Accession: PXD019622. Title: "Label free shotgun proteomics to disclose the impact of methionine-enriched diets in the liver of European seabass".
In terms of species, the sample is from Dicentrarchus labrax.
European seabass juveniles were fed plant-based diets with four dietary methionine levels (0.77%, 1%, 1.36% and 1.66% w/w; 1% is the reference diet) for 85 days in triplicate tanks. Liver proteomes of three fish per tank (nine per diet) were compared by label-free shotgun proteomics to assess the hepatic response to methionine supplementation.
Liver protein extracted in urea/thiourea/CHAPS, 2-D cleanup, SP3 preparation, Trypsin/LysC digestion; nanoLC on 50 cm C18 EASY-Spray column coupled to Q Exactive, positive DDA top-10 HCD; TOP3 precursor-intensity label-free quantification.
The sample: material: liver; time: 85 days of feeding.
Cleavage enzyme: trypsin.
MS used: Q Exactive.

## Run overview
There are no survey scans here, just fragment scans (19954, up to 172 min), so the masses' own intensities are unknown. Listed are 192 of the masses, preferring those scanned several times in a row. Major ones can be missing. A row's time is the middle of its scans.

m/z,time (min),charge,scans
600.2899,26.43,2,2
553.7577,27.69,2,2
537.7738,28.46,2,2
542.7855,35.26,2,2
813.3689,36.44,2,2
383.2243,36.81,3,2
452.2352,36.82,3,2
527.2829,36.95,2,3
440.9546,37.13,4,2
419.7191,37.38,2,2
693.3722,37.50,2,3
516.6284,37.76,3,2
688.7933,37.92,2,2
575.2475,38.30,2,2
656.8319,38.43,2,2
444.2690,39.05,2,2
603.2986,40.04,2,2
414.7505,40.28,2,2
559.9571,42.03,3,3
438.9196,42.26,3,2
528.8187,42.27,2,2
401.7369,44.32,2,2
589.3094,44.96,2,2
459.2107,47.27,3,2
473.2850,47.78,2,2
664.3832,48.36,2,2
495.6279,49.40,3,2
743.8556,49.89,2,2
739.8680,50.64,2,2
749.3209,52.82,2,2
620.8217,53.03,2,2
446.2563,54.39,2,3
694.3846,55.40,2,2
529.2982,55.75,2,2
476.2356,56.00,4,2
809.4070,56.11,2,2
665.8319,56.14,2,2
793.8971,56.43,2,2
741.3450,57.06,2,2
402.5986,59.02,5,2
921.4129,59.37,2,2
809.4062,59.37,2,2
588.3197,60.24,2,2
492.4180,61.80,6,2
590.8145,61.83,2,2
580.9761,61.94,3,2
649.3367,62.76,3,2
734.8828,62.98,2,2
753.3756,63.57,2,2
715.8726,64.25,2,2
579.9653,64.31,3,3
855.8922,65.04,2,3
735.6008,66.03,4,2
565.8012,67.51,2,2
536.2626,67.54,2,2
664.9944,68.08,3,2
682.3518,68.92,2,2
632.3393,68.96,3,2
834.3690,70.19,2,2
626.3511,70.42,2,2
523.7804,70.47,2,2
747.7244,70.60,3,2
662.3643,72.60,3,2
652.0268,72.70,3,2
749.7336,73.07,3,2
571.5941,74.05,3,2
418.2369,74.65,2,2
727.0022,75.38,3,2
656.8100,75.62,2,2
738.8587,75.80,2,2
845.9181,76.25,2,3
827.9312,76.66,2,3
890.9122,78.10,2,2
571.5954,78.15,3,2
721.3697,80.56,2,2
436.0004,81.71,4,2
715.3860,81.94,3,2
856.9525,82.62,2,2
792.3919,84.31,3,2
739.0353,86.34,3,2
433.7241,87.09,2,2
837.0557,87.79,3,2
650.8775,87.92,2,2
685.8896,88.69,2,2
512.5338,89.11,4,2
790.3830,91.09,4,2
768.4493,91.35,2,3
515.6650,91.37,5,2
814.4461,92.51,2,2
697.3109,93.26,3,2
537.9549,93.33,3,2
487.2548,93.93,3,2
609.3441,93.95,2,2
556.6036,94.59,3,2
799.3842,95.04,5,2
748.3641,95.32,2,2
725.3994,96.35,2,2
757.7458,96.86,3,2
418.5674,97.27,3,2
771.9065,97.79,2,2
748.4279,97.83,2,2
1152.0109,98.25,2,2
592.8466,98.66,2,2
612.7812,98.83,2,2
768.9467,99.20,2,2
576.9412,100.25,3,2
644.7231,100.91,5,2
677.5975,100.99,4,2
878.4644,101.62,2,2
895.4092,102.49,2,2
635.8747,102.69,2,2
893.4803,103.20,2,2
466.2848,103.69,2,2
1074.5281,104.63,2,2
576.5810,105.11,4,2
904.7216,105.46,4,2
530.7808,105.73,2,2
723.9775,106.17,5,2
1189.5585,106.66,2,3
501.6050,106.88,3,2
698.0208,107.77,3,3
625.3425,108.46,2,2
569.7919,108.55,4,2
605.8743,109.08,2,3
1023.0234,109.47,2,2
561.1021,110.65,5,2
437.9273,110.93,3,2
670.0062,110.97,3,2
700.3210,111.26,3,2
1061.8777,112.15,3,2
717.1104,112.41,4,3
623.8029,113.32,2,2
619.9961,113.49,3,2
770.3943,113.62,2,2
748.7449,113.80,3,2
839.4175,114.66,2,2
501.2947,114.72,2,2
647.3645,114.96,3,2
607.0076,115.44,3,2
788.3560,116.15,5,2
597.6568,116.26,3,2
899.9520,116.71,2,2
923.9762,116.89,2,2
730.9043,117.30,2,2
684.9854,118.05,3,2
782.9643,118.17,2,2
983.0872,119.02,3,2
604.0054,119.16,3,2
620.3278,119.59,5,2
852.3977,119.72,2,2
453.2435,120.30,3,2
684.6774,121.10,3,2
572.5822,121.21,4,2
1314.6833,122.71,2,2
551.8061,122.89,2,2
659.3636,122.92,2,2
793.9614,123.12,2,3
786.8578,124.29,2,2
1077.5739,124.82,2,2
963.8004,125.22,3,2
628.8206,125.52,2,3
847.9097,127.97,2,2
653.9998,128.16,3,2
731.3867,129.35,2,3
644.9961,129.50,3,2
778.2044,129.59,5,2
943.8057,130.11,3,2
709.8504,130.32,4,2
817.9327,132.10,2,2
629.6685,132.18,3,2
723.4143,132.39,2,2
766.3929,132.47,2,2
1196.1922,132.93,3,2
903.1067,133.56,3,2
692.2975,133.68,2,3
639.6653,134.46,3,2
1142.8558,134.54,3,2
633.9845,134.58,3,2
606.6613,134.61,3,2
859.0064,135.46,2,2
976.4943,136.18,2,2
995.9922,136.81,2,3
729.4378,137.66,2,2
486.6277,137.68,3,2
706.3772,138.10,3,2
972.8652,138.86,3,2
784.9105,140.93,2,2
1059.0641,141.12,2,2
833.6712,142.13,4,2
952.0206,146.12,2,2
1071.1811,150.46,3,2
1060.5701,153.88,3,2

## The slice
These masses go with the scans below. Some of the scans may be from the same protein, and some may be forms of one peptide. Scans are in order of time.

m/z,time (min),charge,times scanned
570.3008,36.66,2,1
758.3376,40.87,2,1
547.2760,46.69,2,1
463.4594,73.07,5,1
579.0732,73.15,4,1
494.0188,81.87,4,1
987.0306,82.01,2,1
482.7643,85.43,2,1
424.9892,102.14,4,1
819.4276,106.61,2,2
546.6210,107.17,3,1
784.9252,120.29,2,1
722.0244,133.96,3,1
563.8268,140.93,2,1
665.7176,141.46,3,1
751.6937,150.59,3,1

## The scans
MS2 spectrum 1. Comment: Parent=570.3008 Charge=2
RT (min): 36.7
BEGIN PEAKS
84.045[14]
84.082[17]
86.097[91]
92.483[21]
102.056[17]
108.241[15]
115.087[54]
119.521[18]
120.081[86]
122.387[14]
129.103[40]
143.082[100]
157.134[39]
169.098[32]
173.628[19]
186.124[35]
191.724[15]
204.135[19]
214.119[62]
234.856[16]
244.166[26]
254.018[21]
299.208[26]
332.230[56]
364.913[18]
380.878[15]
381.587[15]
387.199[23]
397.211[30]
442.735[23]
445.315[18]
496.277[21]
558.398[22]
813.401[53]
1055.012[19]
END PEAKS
Interpretation: AAAITSEVYSK 99%
Source protein: FACT complex subunit (A0A8C4DJA3)
Assigned peaks: immonium E-H2O 84.045, immonium K-NH3 84.082, immonium L/I 86.097, immonium E 102.056, a2 115.087, y1-H2O 129.103, b2 143.082, a3 186.124, b3 214.119, y3 397.211, y4 496.277, y7 813.401

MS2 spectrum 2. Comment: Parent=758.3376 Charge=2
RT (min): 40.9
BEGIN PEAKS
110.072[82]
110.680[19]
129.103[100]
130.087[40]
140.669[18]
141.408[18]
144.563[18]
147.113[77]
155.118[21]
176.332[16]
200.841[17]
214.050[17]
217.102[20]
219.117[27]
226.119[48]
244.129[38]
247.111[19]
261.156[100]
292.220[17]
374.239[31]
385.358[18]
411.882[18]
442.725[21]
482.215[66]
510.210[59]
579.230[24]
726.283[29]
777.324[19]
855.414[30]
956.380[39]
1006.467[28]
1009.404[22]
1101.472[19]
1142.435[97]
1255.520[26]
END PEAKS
Interpretation: (pyro)-QNFHSETEADINK 99%
Source protein: Ferritin (zgc:56095, A0A8P4GIV7)
Assigned peaks: immonium H 110.072, y1-H2O 129.103, y1-NH3 130.087, y1 147.113, y2-NH3 244.129, y2 261.156, y3 374.239, a4 482.215, b4 510.210, b5-H2O 579.230, b6 726.283, b8 956.380, y9 1006.467, b9-H2O 1009.404, b10 1142.435, b11 1255.520

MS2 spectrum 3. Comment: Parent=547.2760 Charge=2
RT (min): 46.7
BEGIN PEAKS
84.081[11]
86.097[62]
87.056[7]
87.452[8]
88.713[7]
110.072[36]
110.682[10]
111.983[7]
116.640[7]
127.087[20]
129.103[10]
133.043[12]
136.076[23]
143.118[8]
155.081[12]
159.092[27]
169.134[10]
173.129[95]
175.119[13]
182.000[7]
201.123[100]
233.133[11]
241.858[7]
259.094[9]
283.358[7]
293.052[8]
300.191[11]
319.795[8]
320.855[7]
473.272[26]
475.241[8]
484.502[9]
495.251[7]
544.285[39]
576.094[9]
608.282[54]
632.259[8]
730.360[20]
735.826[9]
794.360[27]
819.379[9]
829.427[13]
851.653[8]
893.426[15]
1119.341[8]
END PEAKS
Interpretation: SIVWGM(ox)QTR 99%
Source protein: ATP-citrate synthase (A0A8C4HXR0)
Assigned peaks: immonium L/I 86.097, immonium W 159.092, a2 173.129, y1 175.119, b2 201.123, b3 300.191, y8-NH3++ 495.251, y5-CH4SO 544.285, y5 608.282, y6-CH4SO 730.360, y6 794.360, y7-CH4SO 829.427, y7 893.426

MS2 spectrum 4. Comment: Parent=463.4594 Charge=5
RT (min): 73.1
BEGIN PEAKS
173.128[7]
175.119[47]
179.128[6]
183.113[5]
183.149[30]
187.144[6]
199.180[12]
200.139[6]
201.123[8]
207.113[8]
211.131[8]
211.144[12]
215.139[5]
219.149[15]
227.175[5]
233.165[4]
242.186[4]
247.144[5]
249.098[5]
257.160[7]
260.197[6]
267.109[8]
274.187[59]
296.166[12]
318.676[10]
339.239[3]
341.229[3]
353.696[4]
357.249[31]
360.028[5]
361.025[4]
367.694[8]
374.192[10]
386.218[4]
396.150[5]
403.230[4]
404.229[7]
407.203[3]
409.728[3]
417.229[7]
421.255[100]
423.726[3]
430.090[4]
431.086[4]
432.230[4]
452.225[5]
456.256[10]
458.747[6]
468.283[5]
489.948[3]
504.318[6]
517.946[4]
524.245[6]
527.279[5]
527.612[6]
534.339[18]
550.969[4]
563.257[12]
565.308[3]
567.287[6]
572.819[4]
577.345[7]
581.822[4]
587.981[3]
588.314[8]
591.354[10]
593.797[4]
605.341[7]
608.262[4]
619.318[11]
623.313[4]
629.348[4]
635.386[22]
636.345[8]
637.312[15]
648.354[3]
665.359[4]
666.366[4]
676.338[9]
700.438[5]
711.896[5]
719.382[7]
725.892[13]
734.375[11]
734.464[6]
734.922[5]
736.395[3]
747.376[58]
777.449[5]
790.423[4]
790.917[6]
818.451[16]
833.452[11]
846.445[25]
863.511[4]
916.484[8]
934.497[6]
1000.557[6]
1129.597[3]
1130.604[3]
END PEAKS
Interpretation: AIRDYQVPLKEHEVTIFVR 99%
Source protein: ATP-citrate synthase (A0A8C4HXR0)
Assigned peaks: int(VT-CO) 173.128, y1 175.119, int(VT-H2O) 183.113, int(PL-CO) 183.149, int(TI-CO) 187.144, int(VT) 201.123, y3++ 211.131, int(PL) 211.144, int(TI) 215.139, int(FV-CO) 219.149, int(LK) 242.186, int(FV) 247.144, int(EH-H2O) 249.098, y2-NH3 257.160, int(EH) 267.109, y2 274.187, int(PLK) 339.239, b3 341.229, b6++ 374.192, int(EHE) 396.150, y3-NH3 404.229, y3 421.255, b7++ 423.726, b4 456.256, int(PLKE) 468.283, y12+++ 489.948, int(KEHE) 524.245, b13+++ 527.279, b13+++ isotope 527.612, y4 534.339, int(RDYQ) 563.257, y9++ 565.308, int(PLKEH) 605.341, b5 619.318, y10++ 629.348, y5 635.386, b11-H2O++ 648.354, a6 719.382, b12++ 725.892, b6 747.376, a7 818.451, b7 846.445, y8 1000.557, y9 1129.597, y9 isotope 1130.604

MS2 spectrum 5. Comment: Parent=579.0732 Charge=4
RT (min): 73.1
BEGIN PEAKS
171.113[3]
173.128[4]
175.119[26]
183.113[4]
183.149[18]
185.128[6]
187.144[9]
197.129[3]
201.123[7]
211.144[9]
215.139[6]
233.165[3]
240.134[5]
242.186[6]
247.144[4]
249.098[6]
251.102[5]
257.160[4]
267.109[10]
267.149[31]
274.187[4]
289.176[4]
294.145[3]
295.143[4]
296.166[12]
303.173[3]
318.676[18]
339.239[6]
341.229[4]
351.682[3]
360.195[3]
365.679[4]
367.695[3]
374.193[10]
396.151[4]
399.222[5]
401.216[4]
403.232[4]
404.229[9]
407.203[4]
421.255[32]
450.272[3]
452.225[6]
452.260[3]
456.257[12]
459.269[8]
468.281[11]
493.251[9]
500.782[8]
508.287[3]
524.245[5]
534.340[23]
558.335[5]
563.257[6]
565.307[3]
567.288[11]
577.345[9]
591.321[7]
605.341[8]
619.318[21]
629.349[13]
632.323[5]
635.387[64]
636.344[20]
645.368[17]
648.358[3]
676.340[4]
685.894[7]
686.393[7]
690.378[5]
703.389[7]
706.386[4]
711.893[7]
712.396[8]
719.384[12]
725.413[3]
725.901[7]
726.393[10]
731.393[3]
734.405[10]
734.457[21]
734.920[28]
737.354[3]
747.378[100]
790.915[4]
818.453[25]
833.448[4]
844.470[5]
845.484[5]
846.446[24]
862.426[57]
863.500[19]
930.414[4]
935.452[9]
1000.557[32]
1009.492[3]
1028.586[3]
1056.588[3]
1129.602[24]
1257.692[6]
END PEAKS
The same neutral mass as scan 4, in a different charge state and at about the same time. Shared peaks include that scan's y2, y3, y4, y5, y8, y9, y9++ and y10++.
Interpretation: AIRDYQVPLKEHEVTIFVR 99%
Source protein: ATP-citrate synthase (A0A8C4HXR0)
Assigned peaks: int(VT-CO) 173.128, y1 175.119, int(VT-H2O) 183.113, int(PL-CO) 183.149, b2 185.128, int(TI-CO) 187.144, int(VP) 197.129, int(VT) 201.123, int(PL) 211.144, int(TI) 215.139, int(LK) 242.186, int(FV) 247.144, int(EH-H2O) 249.098, y2-NH3 257.160, int(EH) 267.109, y2 274.187, int(PLK) 339.239, b3 341.229, b6-NH3++ 365.679, b6++ 374.193, int(EHE) 396.151, y3-NH3 404.229, y3 421.255, b4 456.257, int(PLKE) 468.281, y8++ 500.782, int(LKEH) 508.287, int(KEHE) 524.245, y4 534.340, int(RDYQ) 563.257, y9++ 565.307, a5 591.321, int(PLKEH) 605.341, b5 619.318, y10++ 629.349, y5 635.387, b11-H2O++ 648.358, y11++ 685.894, y11++ isotope 686.393, a6 719.384, y12-H2O++ 725.413, b12++ 725.901, y6 734.457, b6 747.378, a7 818.453, y7-H2O 845.484, b7 846.446, y7 863.500, y8 1000.557, a9 1028.586, b9 1056.588, y9 1129.602, y10 1257.692
Probable second peptide in the scan: ALFHMENSYSVANVR (3+, m/z 579.95): y4 459.269, y5 558.335, y6 645.368, b8 930.414

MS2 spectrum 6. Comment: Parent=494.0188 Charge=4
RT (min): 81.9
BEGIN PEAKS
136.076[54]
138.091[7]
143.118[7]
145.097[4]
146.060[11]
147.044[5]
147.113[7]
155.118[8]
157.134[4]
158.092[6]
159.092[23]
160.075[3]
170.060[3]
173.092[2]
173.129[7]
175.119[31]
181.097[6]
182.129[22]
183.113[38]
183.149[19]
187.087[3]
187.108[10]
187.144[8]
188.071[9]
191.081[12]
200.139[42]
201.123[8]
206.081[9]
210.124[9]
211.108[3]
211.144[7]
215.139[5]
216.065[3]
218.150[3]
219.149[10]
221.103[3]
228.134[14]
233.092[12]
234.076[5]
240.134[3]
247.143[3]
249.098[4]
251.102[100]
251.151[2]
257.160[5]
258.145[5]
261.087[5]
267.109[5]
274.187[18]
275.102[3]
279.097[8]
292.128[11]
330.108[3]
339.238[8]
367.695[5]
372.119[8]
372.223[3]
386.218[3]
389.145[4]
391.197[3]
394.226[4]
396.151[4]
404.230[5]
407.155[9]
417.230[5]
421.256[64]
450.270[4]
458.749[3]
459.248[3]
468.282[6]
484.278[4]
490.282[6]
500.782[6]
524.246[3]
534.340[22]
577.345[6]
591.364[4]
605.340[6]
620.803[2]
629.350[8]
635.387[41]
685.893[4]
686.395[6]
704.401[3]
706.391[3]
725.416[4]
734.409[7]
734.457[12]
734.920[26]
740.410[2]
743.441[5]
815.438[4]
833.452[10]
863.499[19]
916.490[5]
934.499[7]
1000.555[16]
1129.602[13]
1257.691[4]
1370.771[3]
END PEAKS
Relative to scan 4, the neutral mass is about 340.21 Da lighter. Recurring here: that scan's y1, y2, y3, y4, y5, y8, y9 and y10++. Shifted by that mass: scan 4's b5 to 279.097 (b2 here), b6 to 407.155 (b3 here).
Interpretation: DYQVPLKEHEVTIFVR 99%
Source protein: ATP-citrate synthase (A0A8C4HXR0)
Assigned peaks: immonium Y 136.076, y1-NH3 158.092, int(VT-CO) 173.129, y1 175.119, int(VT-H2O) 183.113, int(PL-CO) 183.149, int(TI-CO) 187.144, int(QV-CO) 200.139, int(VT) 201.123, int(PL) 211.144, int(TI) 215.139, int(FV-CO) 219.149, int(QV) 228.134, int(KE-H2O) 240.134, int(FV) 247.143, int(EH-H2O) 249.098, a2 251.102, y2-NH3 257.160, int(KE) 258.145, b2-H2O 261.087, int(EH) 267.109, y2 274.187, b2 279.097, int(YQ) 292.128, int(PLK) 339.238, b3-H2O 389.145, int(YQV) 391.197, int(EHE) 396.151, y3-NH3 404.230, b3 407.155, y3 421.256, int(PLKE) 468.282, y8++ 500.782, int(KEHE) 524.246, y4 534.340, int(PLKEH) 605.340, y10++ 629.350, y5 635.387, y11++ 685.893, y11++ isotope 686.395, y12-H2O++ 725.416, y6 734.457, y7 863.499, y8 1000.555, y9 1129.602, y10 1257.691, y11 1370.771

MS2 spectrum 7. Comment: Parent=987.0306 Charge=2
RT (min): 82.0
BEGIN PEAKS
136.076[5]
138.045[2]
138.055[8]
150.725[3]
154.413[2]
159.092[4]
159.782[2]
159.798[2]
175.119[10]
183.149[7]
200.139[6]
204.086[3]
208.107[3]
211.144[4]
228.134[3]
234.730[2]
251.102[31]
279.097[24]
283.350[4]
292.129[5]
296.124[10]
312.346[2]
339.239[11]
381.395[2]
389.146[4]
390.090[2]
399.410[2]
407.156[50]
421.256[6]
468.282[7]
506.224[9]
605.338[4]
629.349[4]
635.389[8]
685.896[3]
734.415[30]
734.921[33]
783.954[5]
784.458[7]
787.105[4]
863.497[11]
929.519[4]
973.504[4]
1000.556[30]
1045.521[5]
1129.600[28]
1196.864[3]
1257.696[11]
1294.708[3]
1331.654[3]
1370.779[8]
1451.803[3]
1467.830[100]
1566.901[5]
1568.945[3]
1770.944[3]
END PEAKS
Same neutral mass as scan 6, at another charge and at about the same time. The peaks in common include that scan's y5, y7, y8, y9, y10, y10++, y11 and y11++.
Interpretation: DYQVPLKEHEVTIFVR 99%
Source protein: ATP-citrate synthase (A0A8C4HXR0)
Assigned peaks: immonium Y 136.076, y1 175.119, int(PL-CO) 183.149, int(QV-CO) 200.139, int(PL) 211.144, int(QV) 228.134, a2 251.102, b2 279.097, int(YQ) 292.129, int(PLK) 339.239, b3-H2O 389.146, b3 407.156, y3 421.256, int(PLKE) 468.282, b4 506.224, int(PLKEH) 605.338, y10++ 629.349, y5 635.389, y11++ 685.896, y12++ 734.415, y12++ isotope 734.921, y13++ 783.954, y13++ isotope 784.458, y7 863.497, y15++ 929.519, b8 973.504, y8 1000.556, y9 1129.600, y10 1257.696, y11 1370.779, y12 1467.830, y13 1566.901

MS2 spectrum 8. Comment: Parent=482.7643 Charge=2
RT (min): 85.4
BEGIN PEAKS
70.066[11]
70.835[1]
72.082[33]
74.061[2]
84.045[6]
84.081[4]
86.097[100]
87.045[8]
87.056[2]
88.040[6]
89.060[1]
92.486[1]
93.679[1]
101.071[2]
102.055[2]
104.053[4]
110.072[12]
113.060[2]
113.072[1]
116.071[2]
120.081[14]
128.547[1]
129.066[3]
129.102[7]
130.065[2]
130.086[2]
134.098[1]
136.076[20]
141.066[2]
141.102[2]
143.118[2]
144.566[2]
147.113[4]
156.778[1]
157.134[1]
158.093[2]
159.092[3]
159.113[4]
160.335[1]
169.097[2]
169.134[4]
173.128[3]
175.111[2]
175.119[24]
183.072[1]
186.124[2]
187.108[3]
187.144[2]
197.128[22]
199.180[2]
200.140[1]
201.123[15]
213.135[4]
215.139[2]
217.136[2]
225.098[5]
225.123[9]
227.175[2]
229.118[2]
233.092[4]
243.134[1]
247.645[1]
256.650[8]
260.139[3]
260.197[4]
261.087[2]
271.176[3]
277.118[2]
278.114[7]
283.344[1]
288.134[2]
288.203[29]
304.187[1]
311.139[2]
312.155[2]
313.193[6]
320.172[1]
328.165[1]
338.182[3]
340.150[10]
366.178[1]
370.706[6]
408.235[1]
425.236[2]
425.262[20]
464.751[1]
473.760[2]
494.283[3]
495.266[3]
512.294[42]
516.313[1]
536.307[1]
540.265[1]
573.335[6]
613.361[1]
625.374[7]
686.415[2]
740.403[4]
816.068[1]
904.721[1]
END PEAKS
Interpretation: (pyro)-QLDLSHLR 99%
Source protein: ATP-binding cassette sub-family E member 1 (abce1, A0A8C4DTH6)
Assigned peaks: a1 84.045, immonium L/I 86.097, immonium D 88.040, immonium Q 101.071, immonium H 110.072, y1-NH3 158.093, int(LS-CO) 173.128, y1 175.119, a2 197.128, int(LS) 201.123, int(SH) 225.098, b2 225.123, int(LD) 229.118, y4-H2O++ 247.645, y4++ 256.650, y2-NH3 271.176, y2 288.203, y5-H2O++ 304.187, a3 312.155, y5++ 313.193, int(LSH-H2O) 320.172, int(LSH) 338.182, b3 340.150, y6++ 370.706, y3-NH3 408.235, y3 425.262, precursor-H2O++ 473.760, y4-H2O 494.283, y4-NH3 495.266, y4 512.294, b5 540.265, y5 625.374, y6 740.403

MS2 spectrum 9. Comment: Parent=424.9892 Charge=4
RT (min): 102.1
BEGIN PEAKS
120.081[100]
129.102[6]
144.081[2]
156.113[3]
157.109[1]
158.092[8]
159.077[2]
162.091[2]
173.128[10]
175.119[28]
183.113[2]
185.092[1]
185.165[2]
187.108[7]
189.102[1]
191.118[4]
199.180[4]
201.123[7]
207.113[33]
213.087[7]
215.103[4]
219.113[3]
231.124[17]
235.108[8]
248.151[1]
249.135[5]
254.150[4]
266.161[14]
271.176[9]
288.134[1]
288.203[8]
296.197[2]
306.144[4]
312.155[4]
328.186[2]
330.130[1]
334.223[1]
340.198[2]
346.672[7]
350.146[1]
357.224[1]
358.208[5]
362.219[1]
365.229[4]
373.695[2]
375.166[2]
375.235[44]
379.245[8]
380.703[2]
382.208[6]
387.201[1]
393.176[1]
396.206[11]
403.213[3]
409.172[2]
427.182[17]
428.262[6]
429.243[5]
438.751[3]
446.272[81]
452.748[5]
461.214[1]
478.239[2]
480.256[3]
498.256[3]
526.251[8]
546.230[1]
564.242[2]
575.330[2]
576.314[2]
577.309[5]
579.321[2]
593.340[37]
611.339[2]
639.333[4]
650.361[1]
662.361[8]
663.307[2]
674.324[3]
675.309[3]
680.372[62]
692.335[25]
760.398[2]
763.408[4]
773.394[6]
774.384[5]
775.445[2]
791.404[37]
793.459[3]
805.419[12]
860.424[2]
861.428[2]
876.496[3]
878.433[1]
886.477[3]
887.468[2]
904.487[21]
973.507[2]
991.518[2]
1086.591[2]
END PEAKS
Interpretation: KHPDVDVLISFASLR 99%
Source protein: ATP-citrate synthase (A0A8C4HXR0)
Assigned peaks: immonium F 120.081, y1-H2O 157.109, y1-NH3 158.092, int(AS) 159.077, int(IS-CO) 173.128, y1 175.119, int(IS-H2O) 183.113, int(PD-CO) 185.092, int(DV-CO) 187.108, int(FA-CO) 191.118, int(IS) 201.123, int(SF-CO) 207.113, int(PD) 213.087, int(DV) 215.103, int(FA) 219.113, int(SF) 235.108, b2-H2O 248.151, b2-NH3 249.135, b2 266.161, y2-NH3 271.176, int(SFA-H2O) 288.134, y2 288.203, int(SFA) 306.144, int(PDV) 312.155, int(DVL) 328.186, int(DVD) 330.130, b6++ 346.672, int(HPD) 350.146, y3-H2O 357.224, y3-NH3 358.208, y3 375.235, b7-H2O++ 387.201, int(SFAS) 393.176, b7++ 396.206, int(PDVD) 427.182, y4-H2O 428.262, y4-NH3 429.243, y4 446.272, b8++ 452.748, b4-NH3 461.214, b4 478.239, int(PDVDV) 526.251, y5-H2O 575.330, y5-NH3 576.314, b5 577.309, y5 593.340, int(PDVDVL) 639.333, y6-H2O 662.361, b6-H2O 674.324, b6-NH3 675.309, y6 680.372, b6 692.335, a7 763.408, b7-H2O 773.394, b7-NH3 774.384, y7-H2O 775.445, b7 791.404, y7 793.459, a8 876.496, b8-H2O 886.477, b8-NH3 887.468, b8 904.487, b10-H2O 1086.591

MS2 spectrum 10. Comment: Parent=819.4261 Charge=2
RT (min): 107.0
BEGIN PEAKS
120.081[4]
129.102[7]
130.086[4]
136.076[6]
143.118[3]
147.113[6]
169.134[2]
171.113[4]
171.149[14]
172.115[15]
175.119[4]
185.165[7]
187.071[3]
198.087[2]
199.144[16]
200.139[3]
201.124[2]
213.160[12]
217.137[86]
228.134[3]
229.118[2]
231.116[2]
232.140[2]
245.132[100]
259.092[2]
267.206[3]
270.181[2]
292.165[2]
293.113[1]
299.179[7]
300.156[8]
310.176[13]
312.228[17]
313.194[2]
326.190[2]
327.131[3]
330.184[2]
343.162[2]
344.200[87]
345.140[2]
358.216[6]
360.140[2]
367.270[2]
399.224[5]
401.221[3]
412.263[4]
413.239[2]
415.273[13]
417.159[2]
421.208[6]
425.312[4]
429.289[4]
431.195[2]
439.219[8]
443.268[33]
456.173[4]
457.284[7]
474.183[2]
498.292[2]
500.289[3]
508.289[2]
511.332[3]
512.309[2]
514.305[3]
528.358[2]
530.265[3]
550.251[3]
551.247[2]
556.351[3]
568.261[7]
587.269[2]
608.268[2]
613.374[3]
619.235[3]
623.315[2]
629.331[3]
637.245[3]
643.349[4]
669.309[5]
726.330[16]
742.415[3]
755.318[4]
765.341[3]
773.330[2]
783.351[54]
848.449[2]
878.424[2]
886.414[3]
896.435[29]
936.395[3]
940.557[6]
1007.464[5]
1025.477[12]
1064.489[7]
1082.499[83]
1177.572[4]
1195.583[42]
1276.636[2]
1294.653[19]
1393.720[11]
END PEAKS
Interpretation: MIVVLGEIGGTEEYK 99%
Source protein: ATP-citrate synthase (A0A8C4HXR0)
Assigned peaks: y1-H2O 129.102, y1-NH3 130.086, immonium Y 136.076, int(LG-CO) 143.118, y1 147.113, int(LG) 171.113, int(VV-CO) 171.149, int(IV-CO) 185.165, int(GE) 187.071, int(VV) 199.144, int(IV) 213.160, a2 217.137, int(IGG) 228.134, b2 245.132, int(EE) 259.092, int(VLG) 270.181, y2-H2O 292.165, int(EY) 293.113, int(LGE) 300.156, y2 310.176, int(IVV) 312.228, b3-H2O 326.190, b3 344.200, int(GGTE) 345.140, int(TEE) 360.140, int(VLGE) 399.224, int(LGEI) 413.239, a4 415.273, int(GTEE) 417.159, y3-H2O 421.208, int(IVVL) 425.312, y3 439.219, b4 443.268, a5 528.358, y4-H2O 550.251, b5 556.351, y4 568.261, b6 613.374, y5 669.309, y6 726.330, b7 742.415, y7-H2O 765.341, y7 783.351, y8-H2O 878.424, y8 896.435, y9-H2O 1007.464, y9 1025.477, y10-H2O 1064.489, y10 1082.499, y11-H2O 1177.572, y11 1195.583, y12-H2O 1276.636, y12 1294.653, y13 1393.720

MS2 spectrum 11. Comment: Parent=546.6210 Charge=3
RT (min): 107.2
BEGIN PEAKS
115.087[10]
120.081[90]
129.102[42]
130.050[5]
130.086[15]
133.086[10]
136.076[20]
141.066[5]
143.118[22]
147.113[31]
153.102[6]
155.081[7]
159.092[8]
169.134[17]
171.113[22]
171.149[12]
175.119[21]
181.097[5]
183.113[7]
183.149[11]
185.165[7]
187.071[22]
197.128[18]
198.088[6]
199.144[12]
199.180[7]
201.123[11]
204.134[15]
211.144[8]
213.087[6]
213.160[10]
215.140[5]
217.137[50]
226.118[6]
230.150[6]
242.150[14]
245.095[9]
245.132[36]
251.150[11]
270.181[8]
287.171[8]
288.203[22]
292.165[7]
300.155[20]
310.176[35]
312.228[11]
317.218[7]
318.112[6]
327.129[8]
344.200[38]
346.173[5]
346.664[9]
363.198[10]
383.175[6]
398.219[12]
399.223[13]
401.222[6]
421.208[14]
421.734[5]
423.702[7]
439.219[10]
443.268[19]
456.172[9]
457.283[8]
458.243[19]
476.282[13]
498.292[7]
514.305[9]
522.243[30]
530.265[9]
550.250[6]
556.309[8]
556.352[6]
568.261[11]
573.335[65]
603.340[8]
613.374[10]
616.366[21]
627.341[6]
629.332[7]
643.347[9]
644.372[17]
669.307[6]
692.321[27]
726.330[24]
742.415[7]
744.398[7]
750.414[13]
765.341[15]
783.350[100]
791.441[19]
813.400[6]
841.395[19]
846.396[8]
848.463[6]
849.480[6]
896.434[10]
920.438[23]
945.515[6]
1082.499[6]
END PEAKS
Same neutral mass as scan 10, at another charge and at about the same time. Shared peaks include scan 10's y2, y3, y4, y5, y6, y7, y8 and y10.
Interpretation: MIVVLGEIGGTEEYK 99%
Source protein: ATP-citrate synthase (A0A8C4HXR0)
Assigned peaks: y1-H2O 129.102, y1-NH3 130.086, immonium Y 136.076, y1 147.113, a2 217.137, b2 245.132, int(VLG) 270.181, y2-H2O 292.165, int(LGE) 300.155, y2 310.176, int(IVV) 312.228, b3 344.200, y7-H2O++ 383.175, int(VLGE) 399.223, y3-H2O 421.208, y3 439.219, b4 443.268, y4-H2O 550.250, b5 556.352, y4 568.261, b6 613.374, y5 669.307, y6 726.330, b7 742.415, y7-H2O 765.341, y7 783.350, y8 896.434, y10 1082.499

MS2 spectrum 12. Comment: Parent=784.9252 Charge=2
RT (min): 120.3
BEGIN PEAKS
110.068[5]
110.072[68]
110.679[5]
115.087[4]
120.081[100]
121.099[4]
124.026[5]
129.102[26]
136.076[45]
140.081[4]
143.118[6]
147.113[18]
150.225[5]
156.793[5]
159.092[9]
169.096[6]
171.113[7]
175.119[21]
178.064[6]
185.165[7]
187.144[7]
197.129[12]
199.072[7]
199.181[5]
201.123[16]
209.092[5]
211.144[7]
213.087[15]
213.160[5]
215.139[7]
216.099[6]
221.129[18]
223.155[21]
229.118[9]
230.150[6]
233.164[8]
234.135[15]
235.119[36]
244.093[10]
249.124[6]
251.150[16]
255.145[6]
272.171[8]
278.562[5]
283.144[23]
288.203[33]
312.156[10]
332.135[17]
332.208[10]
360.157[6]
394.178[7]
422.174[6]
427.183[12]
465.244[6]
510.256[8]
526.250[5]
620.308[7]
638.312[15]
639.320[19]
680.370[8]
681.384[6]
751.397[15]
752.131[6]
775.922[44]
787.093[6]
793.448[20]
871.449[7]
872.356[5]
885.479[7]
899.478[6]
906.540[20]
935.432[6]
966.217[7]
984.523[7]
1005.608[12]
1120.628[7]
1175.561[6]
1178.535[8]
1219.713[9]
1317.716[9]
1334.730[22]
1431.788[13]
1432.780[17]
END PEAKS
Compared with scan 9, this peptide measures about 128.09 Da lighter. The peaks in common include scan 9's y1, y2, y6 and y7.
Interpretation: HPDVDVLISFASLR 99%
Source protein: ATP-citrate synthase (A0A8C4HXR0)
Assigned peaks: immonium H 110.072, immonium F 120.081, y1 175.119, int(VL-CO) 185.165, int(IS) 201.123, int(PD) 213.087, int(VL) 213.160, b2 235.119, y2 288.203, int(PDV) 312.156, b3-H2O 332.135, int(PDVD) 427.183, int(PDVDV) 526.250, y6 680.370, precursor-H2O++ 775.922, y7 793.448, y8 906.540, y9 1005.608, y10 1120.628, y11 1219.713, y12-NH3 1317.716, y12 1334.730, y13 1431.788, y13 isotope 1432.780

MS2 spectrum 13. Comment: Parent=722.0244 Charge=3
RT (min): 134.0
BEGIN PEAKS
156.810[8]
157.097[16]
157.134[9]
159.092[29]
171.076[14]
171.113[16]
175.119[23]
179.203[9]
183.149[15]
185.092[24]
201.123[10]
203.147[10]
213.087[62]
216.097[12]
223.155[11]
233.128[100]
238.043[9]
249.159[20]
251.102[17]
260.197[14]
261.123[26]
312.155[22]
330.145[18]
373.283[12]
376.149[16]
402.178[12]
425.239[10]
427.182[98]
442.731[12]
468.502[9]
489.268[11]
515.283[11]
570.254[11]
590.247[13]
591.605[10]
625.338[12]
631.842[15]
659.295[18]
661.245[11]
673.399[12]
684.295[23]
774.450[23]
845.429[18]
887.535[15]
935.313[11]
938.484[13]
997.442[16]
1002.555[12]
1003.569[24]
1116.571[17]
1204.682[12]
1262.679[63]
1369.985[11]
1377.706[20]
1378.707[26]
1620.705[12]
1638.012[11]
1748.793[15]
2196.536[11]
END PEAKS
Interpretation: GASPYPDVDPYDITHYLLK 99%
Source protein: Macrophage-stimulating protein receptor (LOC127371396, A0A8C4IHT7)
Assigned peaks: b3 216.097, y2 260.197, y3 373.283, y10++ 631.842, y5 673.399, y6 774.450, y7 887.535, y8 1002.555, y10 1262.679, y11 1377.706, y11 isotope 1378.707

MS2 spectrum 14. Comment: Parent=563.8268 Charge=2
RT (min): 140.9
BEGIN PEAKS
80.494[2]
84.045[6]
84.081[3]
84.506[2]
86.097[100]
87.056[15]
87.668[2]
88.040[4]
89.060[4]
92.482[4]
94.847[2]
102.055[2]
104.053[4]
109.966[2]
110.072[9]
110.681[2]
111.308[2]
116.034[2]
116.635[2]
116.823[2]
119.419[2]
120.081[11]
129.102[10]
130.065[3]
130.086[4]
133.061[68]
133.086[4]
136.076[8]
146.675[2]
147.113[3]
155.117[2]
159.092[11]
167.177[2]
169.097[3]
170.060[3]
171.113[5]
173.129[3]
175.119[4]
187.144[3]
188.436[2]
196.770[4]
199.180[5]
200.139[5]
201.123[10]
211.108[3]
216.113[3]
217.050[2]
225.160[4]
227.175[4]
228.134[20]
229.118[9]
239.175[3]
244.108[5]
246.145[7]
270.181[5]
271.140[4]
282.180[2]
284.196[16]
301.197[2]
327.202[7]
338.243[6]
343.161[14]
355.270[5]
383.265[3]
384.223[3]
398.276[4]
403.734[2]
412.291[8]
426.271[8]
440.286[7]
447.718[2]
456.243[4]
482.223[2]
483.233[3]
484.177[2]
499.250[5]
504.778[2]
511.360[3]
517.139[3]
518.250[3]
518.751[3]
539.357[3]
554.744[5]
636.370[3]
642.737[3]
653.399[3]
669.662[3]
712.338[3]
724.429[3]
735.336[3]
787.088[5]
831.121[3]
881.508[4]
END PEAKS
Interpretation: LGLVGVNLDLN 99%
Source protein: ATP-citrate synthase (A0A8C4HXR0)
Assigned peaks: immonium L/I 86.097, immonium N 87.056, immonium D 88.040, y1-NH3 116.034, y1 133.061, b2 171.113, y2-H2O 228.134, y2-NH3 229.118, y2 246.145, int(GLV) 270.181, int(GVN) 271.140, b3 284.196, int(VNL) 327.202, y3-H2O 343.161, a4 355.270, b4 383.265, int(GVNL) 384.223, a5 412.291, b5 440.286, y4-H2O 456.243, a6 511.360, b6 539.357, b7-NH3 636.370, b7 653.399, b9 881.508

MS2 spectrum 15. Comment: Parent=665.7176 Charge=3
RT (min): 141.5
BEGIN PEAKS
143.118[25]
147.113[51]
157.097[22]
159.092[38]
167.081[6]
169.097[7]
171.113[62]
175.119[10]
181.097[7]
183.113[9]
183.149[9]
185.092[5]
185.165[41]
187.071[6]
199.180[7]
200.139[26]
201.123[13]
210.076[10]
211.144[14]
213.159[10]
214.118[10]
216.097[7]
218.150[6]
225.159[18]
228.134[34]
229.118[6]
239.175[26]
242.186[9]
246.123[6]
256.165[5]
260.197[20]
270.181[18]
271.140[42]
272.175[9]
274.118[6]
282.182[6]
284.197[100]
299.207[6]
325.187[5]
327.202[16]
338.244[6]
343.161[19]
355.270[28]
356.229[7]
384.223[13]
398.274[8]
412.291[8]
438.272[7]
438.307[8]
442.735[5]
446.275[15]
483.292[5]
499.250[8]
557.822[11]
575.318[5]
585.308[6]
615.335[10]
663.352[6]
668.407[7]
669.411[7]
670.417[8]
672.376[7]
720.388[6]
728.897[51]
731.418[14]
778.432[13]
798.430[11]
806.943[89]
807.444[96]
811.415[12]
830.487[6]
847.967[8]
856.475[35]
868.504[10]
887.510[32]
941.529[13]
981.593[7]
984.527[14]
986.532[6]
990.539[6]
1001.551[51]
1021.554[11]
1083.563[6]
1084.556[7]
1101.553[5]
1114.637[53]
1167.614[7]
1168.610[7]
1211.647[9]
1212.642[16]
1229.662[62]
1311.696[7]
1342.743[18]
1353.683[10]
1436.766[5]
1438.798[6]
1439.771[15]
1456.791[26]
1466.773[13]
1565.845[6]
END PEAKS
Against scan 14, this peptide measures about 868.49 Da heavier. The peaks in common include that scan's b2 and b3. Moved by the same mass: scan 14's y1 to 1001.551 (y8 here), y2 to 1114.637 (y9 here).
Interpretation: LGLVGVNLDLNGVREWLK 99%
Source protein: ATP-citrate synthase (A0A8C4HXR0)
Assigned peaks: a2 143.118, y1 147.113, int(VG) 157.097, immonium W 159.092, b2 171.113, int(LV-CO) 185.165, int(NL-CO) 200.139, int(LD-CO) 201.123, int(LV) 213.159, int(VN) 214.118, int(NL) 228.134, int(LD) 229.118, y2-H2O 242.186, int(VGV) 256.165, y2 260.197, int(GLV) 270.181, int(GVN) 271.140, b3 284.197, int(VNL) 327.202, int(NLD) 343.161, int(GVNL) 384.223, y3 446.275, y9++ 557.822, y4 575.318, y10++ 615.335, y12-NH3++ 720.388, y12++ 728.897, y5 731.418, y13++ 778.432, y14-NH3++ 798.430, y14++ 806.943, y14++ isotope 807.444, y6 830.487, y15-NH3++ 847.967, y15++ 856.475, y7 887.510, y17++ 941.529, y8-NH3 984.527, y8 1001.551, y9 1114.637, y10-H2O 1211.647, y10-NH3 1212.642, y10 1229.662, y11 1342.743, y12-NH3 1439.771, y12 1456.791

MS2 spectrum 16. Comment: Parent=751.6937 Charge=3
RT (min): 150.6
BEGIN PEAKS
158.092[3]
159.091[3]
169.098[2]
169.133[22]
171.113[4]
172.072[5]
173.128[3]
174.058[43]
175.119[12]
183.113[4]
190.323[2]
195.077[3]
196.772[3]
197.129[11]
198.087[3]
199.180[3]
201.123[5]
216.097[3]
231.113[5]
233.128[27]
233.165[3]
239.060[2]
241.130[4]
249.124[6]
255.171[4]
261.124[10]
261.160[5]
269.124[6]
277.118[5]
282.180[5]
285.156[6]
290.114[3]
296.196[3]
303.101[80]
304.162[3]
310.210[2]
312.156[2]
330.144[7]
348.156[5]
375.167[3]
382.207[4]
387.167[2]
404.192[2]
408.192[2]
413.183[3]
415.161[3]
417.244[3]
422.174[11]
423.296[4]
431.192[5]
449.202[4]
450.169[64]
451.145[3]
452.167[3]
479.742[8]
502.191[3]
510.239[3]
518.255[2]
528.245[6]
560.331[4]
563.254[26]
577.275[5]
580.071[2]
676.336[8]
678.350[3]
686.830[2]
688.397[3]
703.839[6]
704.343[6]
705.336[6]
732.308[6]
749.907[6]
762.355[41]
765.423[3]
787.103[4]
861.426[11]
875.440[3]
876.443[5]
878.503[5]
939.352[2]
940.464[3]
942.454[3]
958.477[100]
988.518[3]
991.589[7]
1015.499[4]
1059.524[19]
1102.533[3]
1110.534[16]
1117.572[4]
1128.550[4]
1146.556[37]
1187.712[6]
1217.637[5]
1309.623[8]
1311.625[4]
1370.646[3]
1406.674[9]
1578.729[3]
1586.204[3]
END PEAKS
Interpretation: (ac)-MEFLLGNPYSTPVGQC(cam)IER 99%
Source protein: Target of myb1 like 2 membrane trafficking protein (tom1l2, A0A8C4EJX4)
Assigned peaks: y1-NH3 158.092, int(PV-CO) 169.133, int(LG) 171.113, int(GN) 172.072, b1 174.058, y1 175.119, int(PV) 197.129, int(PY-CO) 233.128, int(FL-CO) 233.165, int(EF-CO) 249.124, int(PY) 261.124, int(FL) 261.160, int(GNP) 269.124, int(EF) 277.118, int(LGN) 285.156, b2 303.101, y2 304.162, int(PYS-H2O) 330.144, int(PYS) 348.156, int(NPY) 375.167, int(LGNP) 382.207, y3 417.244, a3 422.174, int(PYST) 449.202, b3 450.169, y8++ 479.742, b4 563.254, y4 577.275, b5 676.336, y12++ 703.839, y12++ isotope 704.343, y5 705.336, y6 762.355, y7 861.426, y8-H2O 940.464, y8 958.477, y9 1059.524, y10-H2O 1128.550, y10 1146.556, y11 1309.623, y12 1406.674

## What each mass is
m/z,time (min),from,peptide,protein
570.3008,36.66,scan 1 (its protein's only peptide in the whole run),AAAITSEVYSK,FACT complex subunit (A0A8C4DJA3) (rests on one peptide)
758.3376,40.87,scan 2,(pyro)-QNFHSETEADINK,Ferritin (A0A8P4GIV7)
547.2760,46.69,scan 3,SIVWGM(ox)QTR,ATP-citrate synthase (A0A8C4HXR0)
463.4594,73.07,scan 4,AIRDYQVPLKEHEVTIFVR,ATP-citrate synthase (A0A8C4HXR0)
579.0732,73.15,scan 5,AIRDYQVPLKEHEVTIFVR,ATP-citrate synthase (A0A8C4HXR0)
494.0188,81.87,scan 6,DYQVPLKEHEVTIFVR,ATP-citrate synthase (A0A8C4HXR0)
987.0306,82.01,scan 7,DYQVPLKEHEVTIFVR,ATP-citrate synthase (A0A8C4HXR0)
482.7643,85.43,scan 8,(pyro)-QLDLSHLR,abce1
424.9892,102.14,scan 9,KHPDVDVLISFASLR,ATP-citrate synthase (A0A8C4HXR0)
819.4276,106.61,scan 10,MIVVLGEIGGTEEYK,ATP-citrate synthase (A0A8C4HXR0)
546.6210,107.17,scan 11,MIVVLGEIGGTEEYK,ATP-citrate synthase (A0A8C4HXR0)
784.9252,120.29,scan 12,HPDVDVLISFASLR,ATP-citrate synthase (A0A8C4HXR0)
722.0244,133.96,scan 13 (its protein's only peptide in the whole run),GASPYPDVDPYDITHYLLK,Macrophage-stimulating protein receptor (A0A8C4IHT7) (rests on one peptide)
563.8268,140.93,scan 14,LGLVGVNLDLN,ATP-citrate synthase (A0A8C4HXR0)
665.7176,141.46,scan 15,LGLVGVNLDLNGVREWLK,ATP-citrate synthase (A0A8C4HXR0)
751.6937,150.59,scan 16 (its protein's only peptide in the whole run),(ac)-MEFLLGNPYSTPVGQC(cam)IER,tom1l2 (rests on one peptide)

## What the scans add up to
- Scans 3, 4, 5, 6, 7, 9, 10, 11, 12, 14 and 15: 8 peptides of ATP-citrate synthase (A0A8C4HXR0). These scans cover residues 69-86, 360-378, 516-524, 579-593 and 729-743 of its 1118 residues.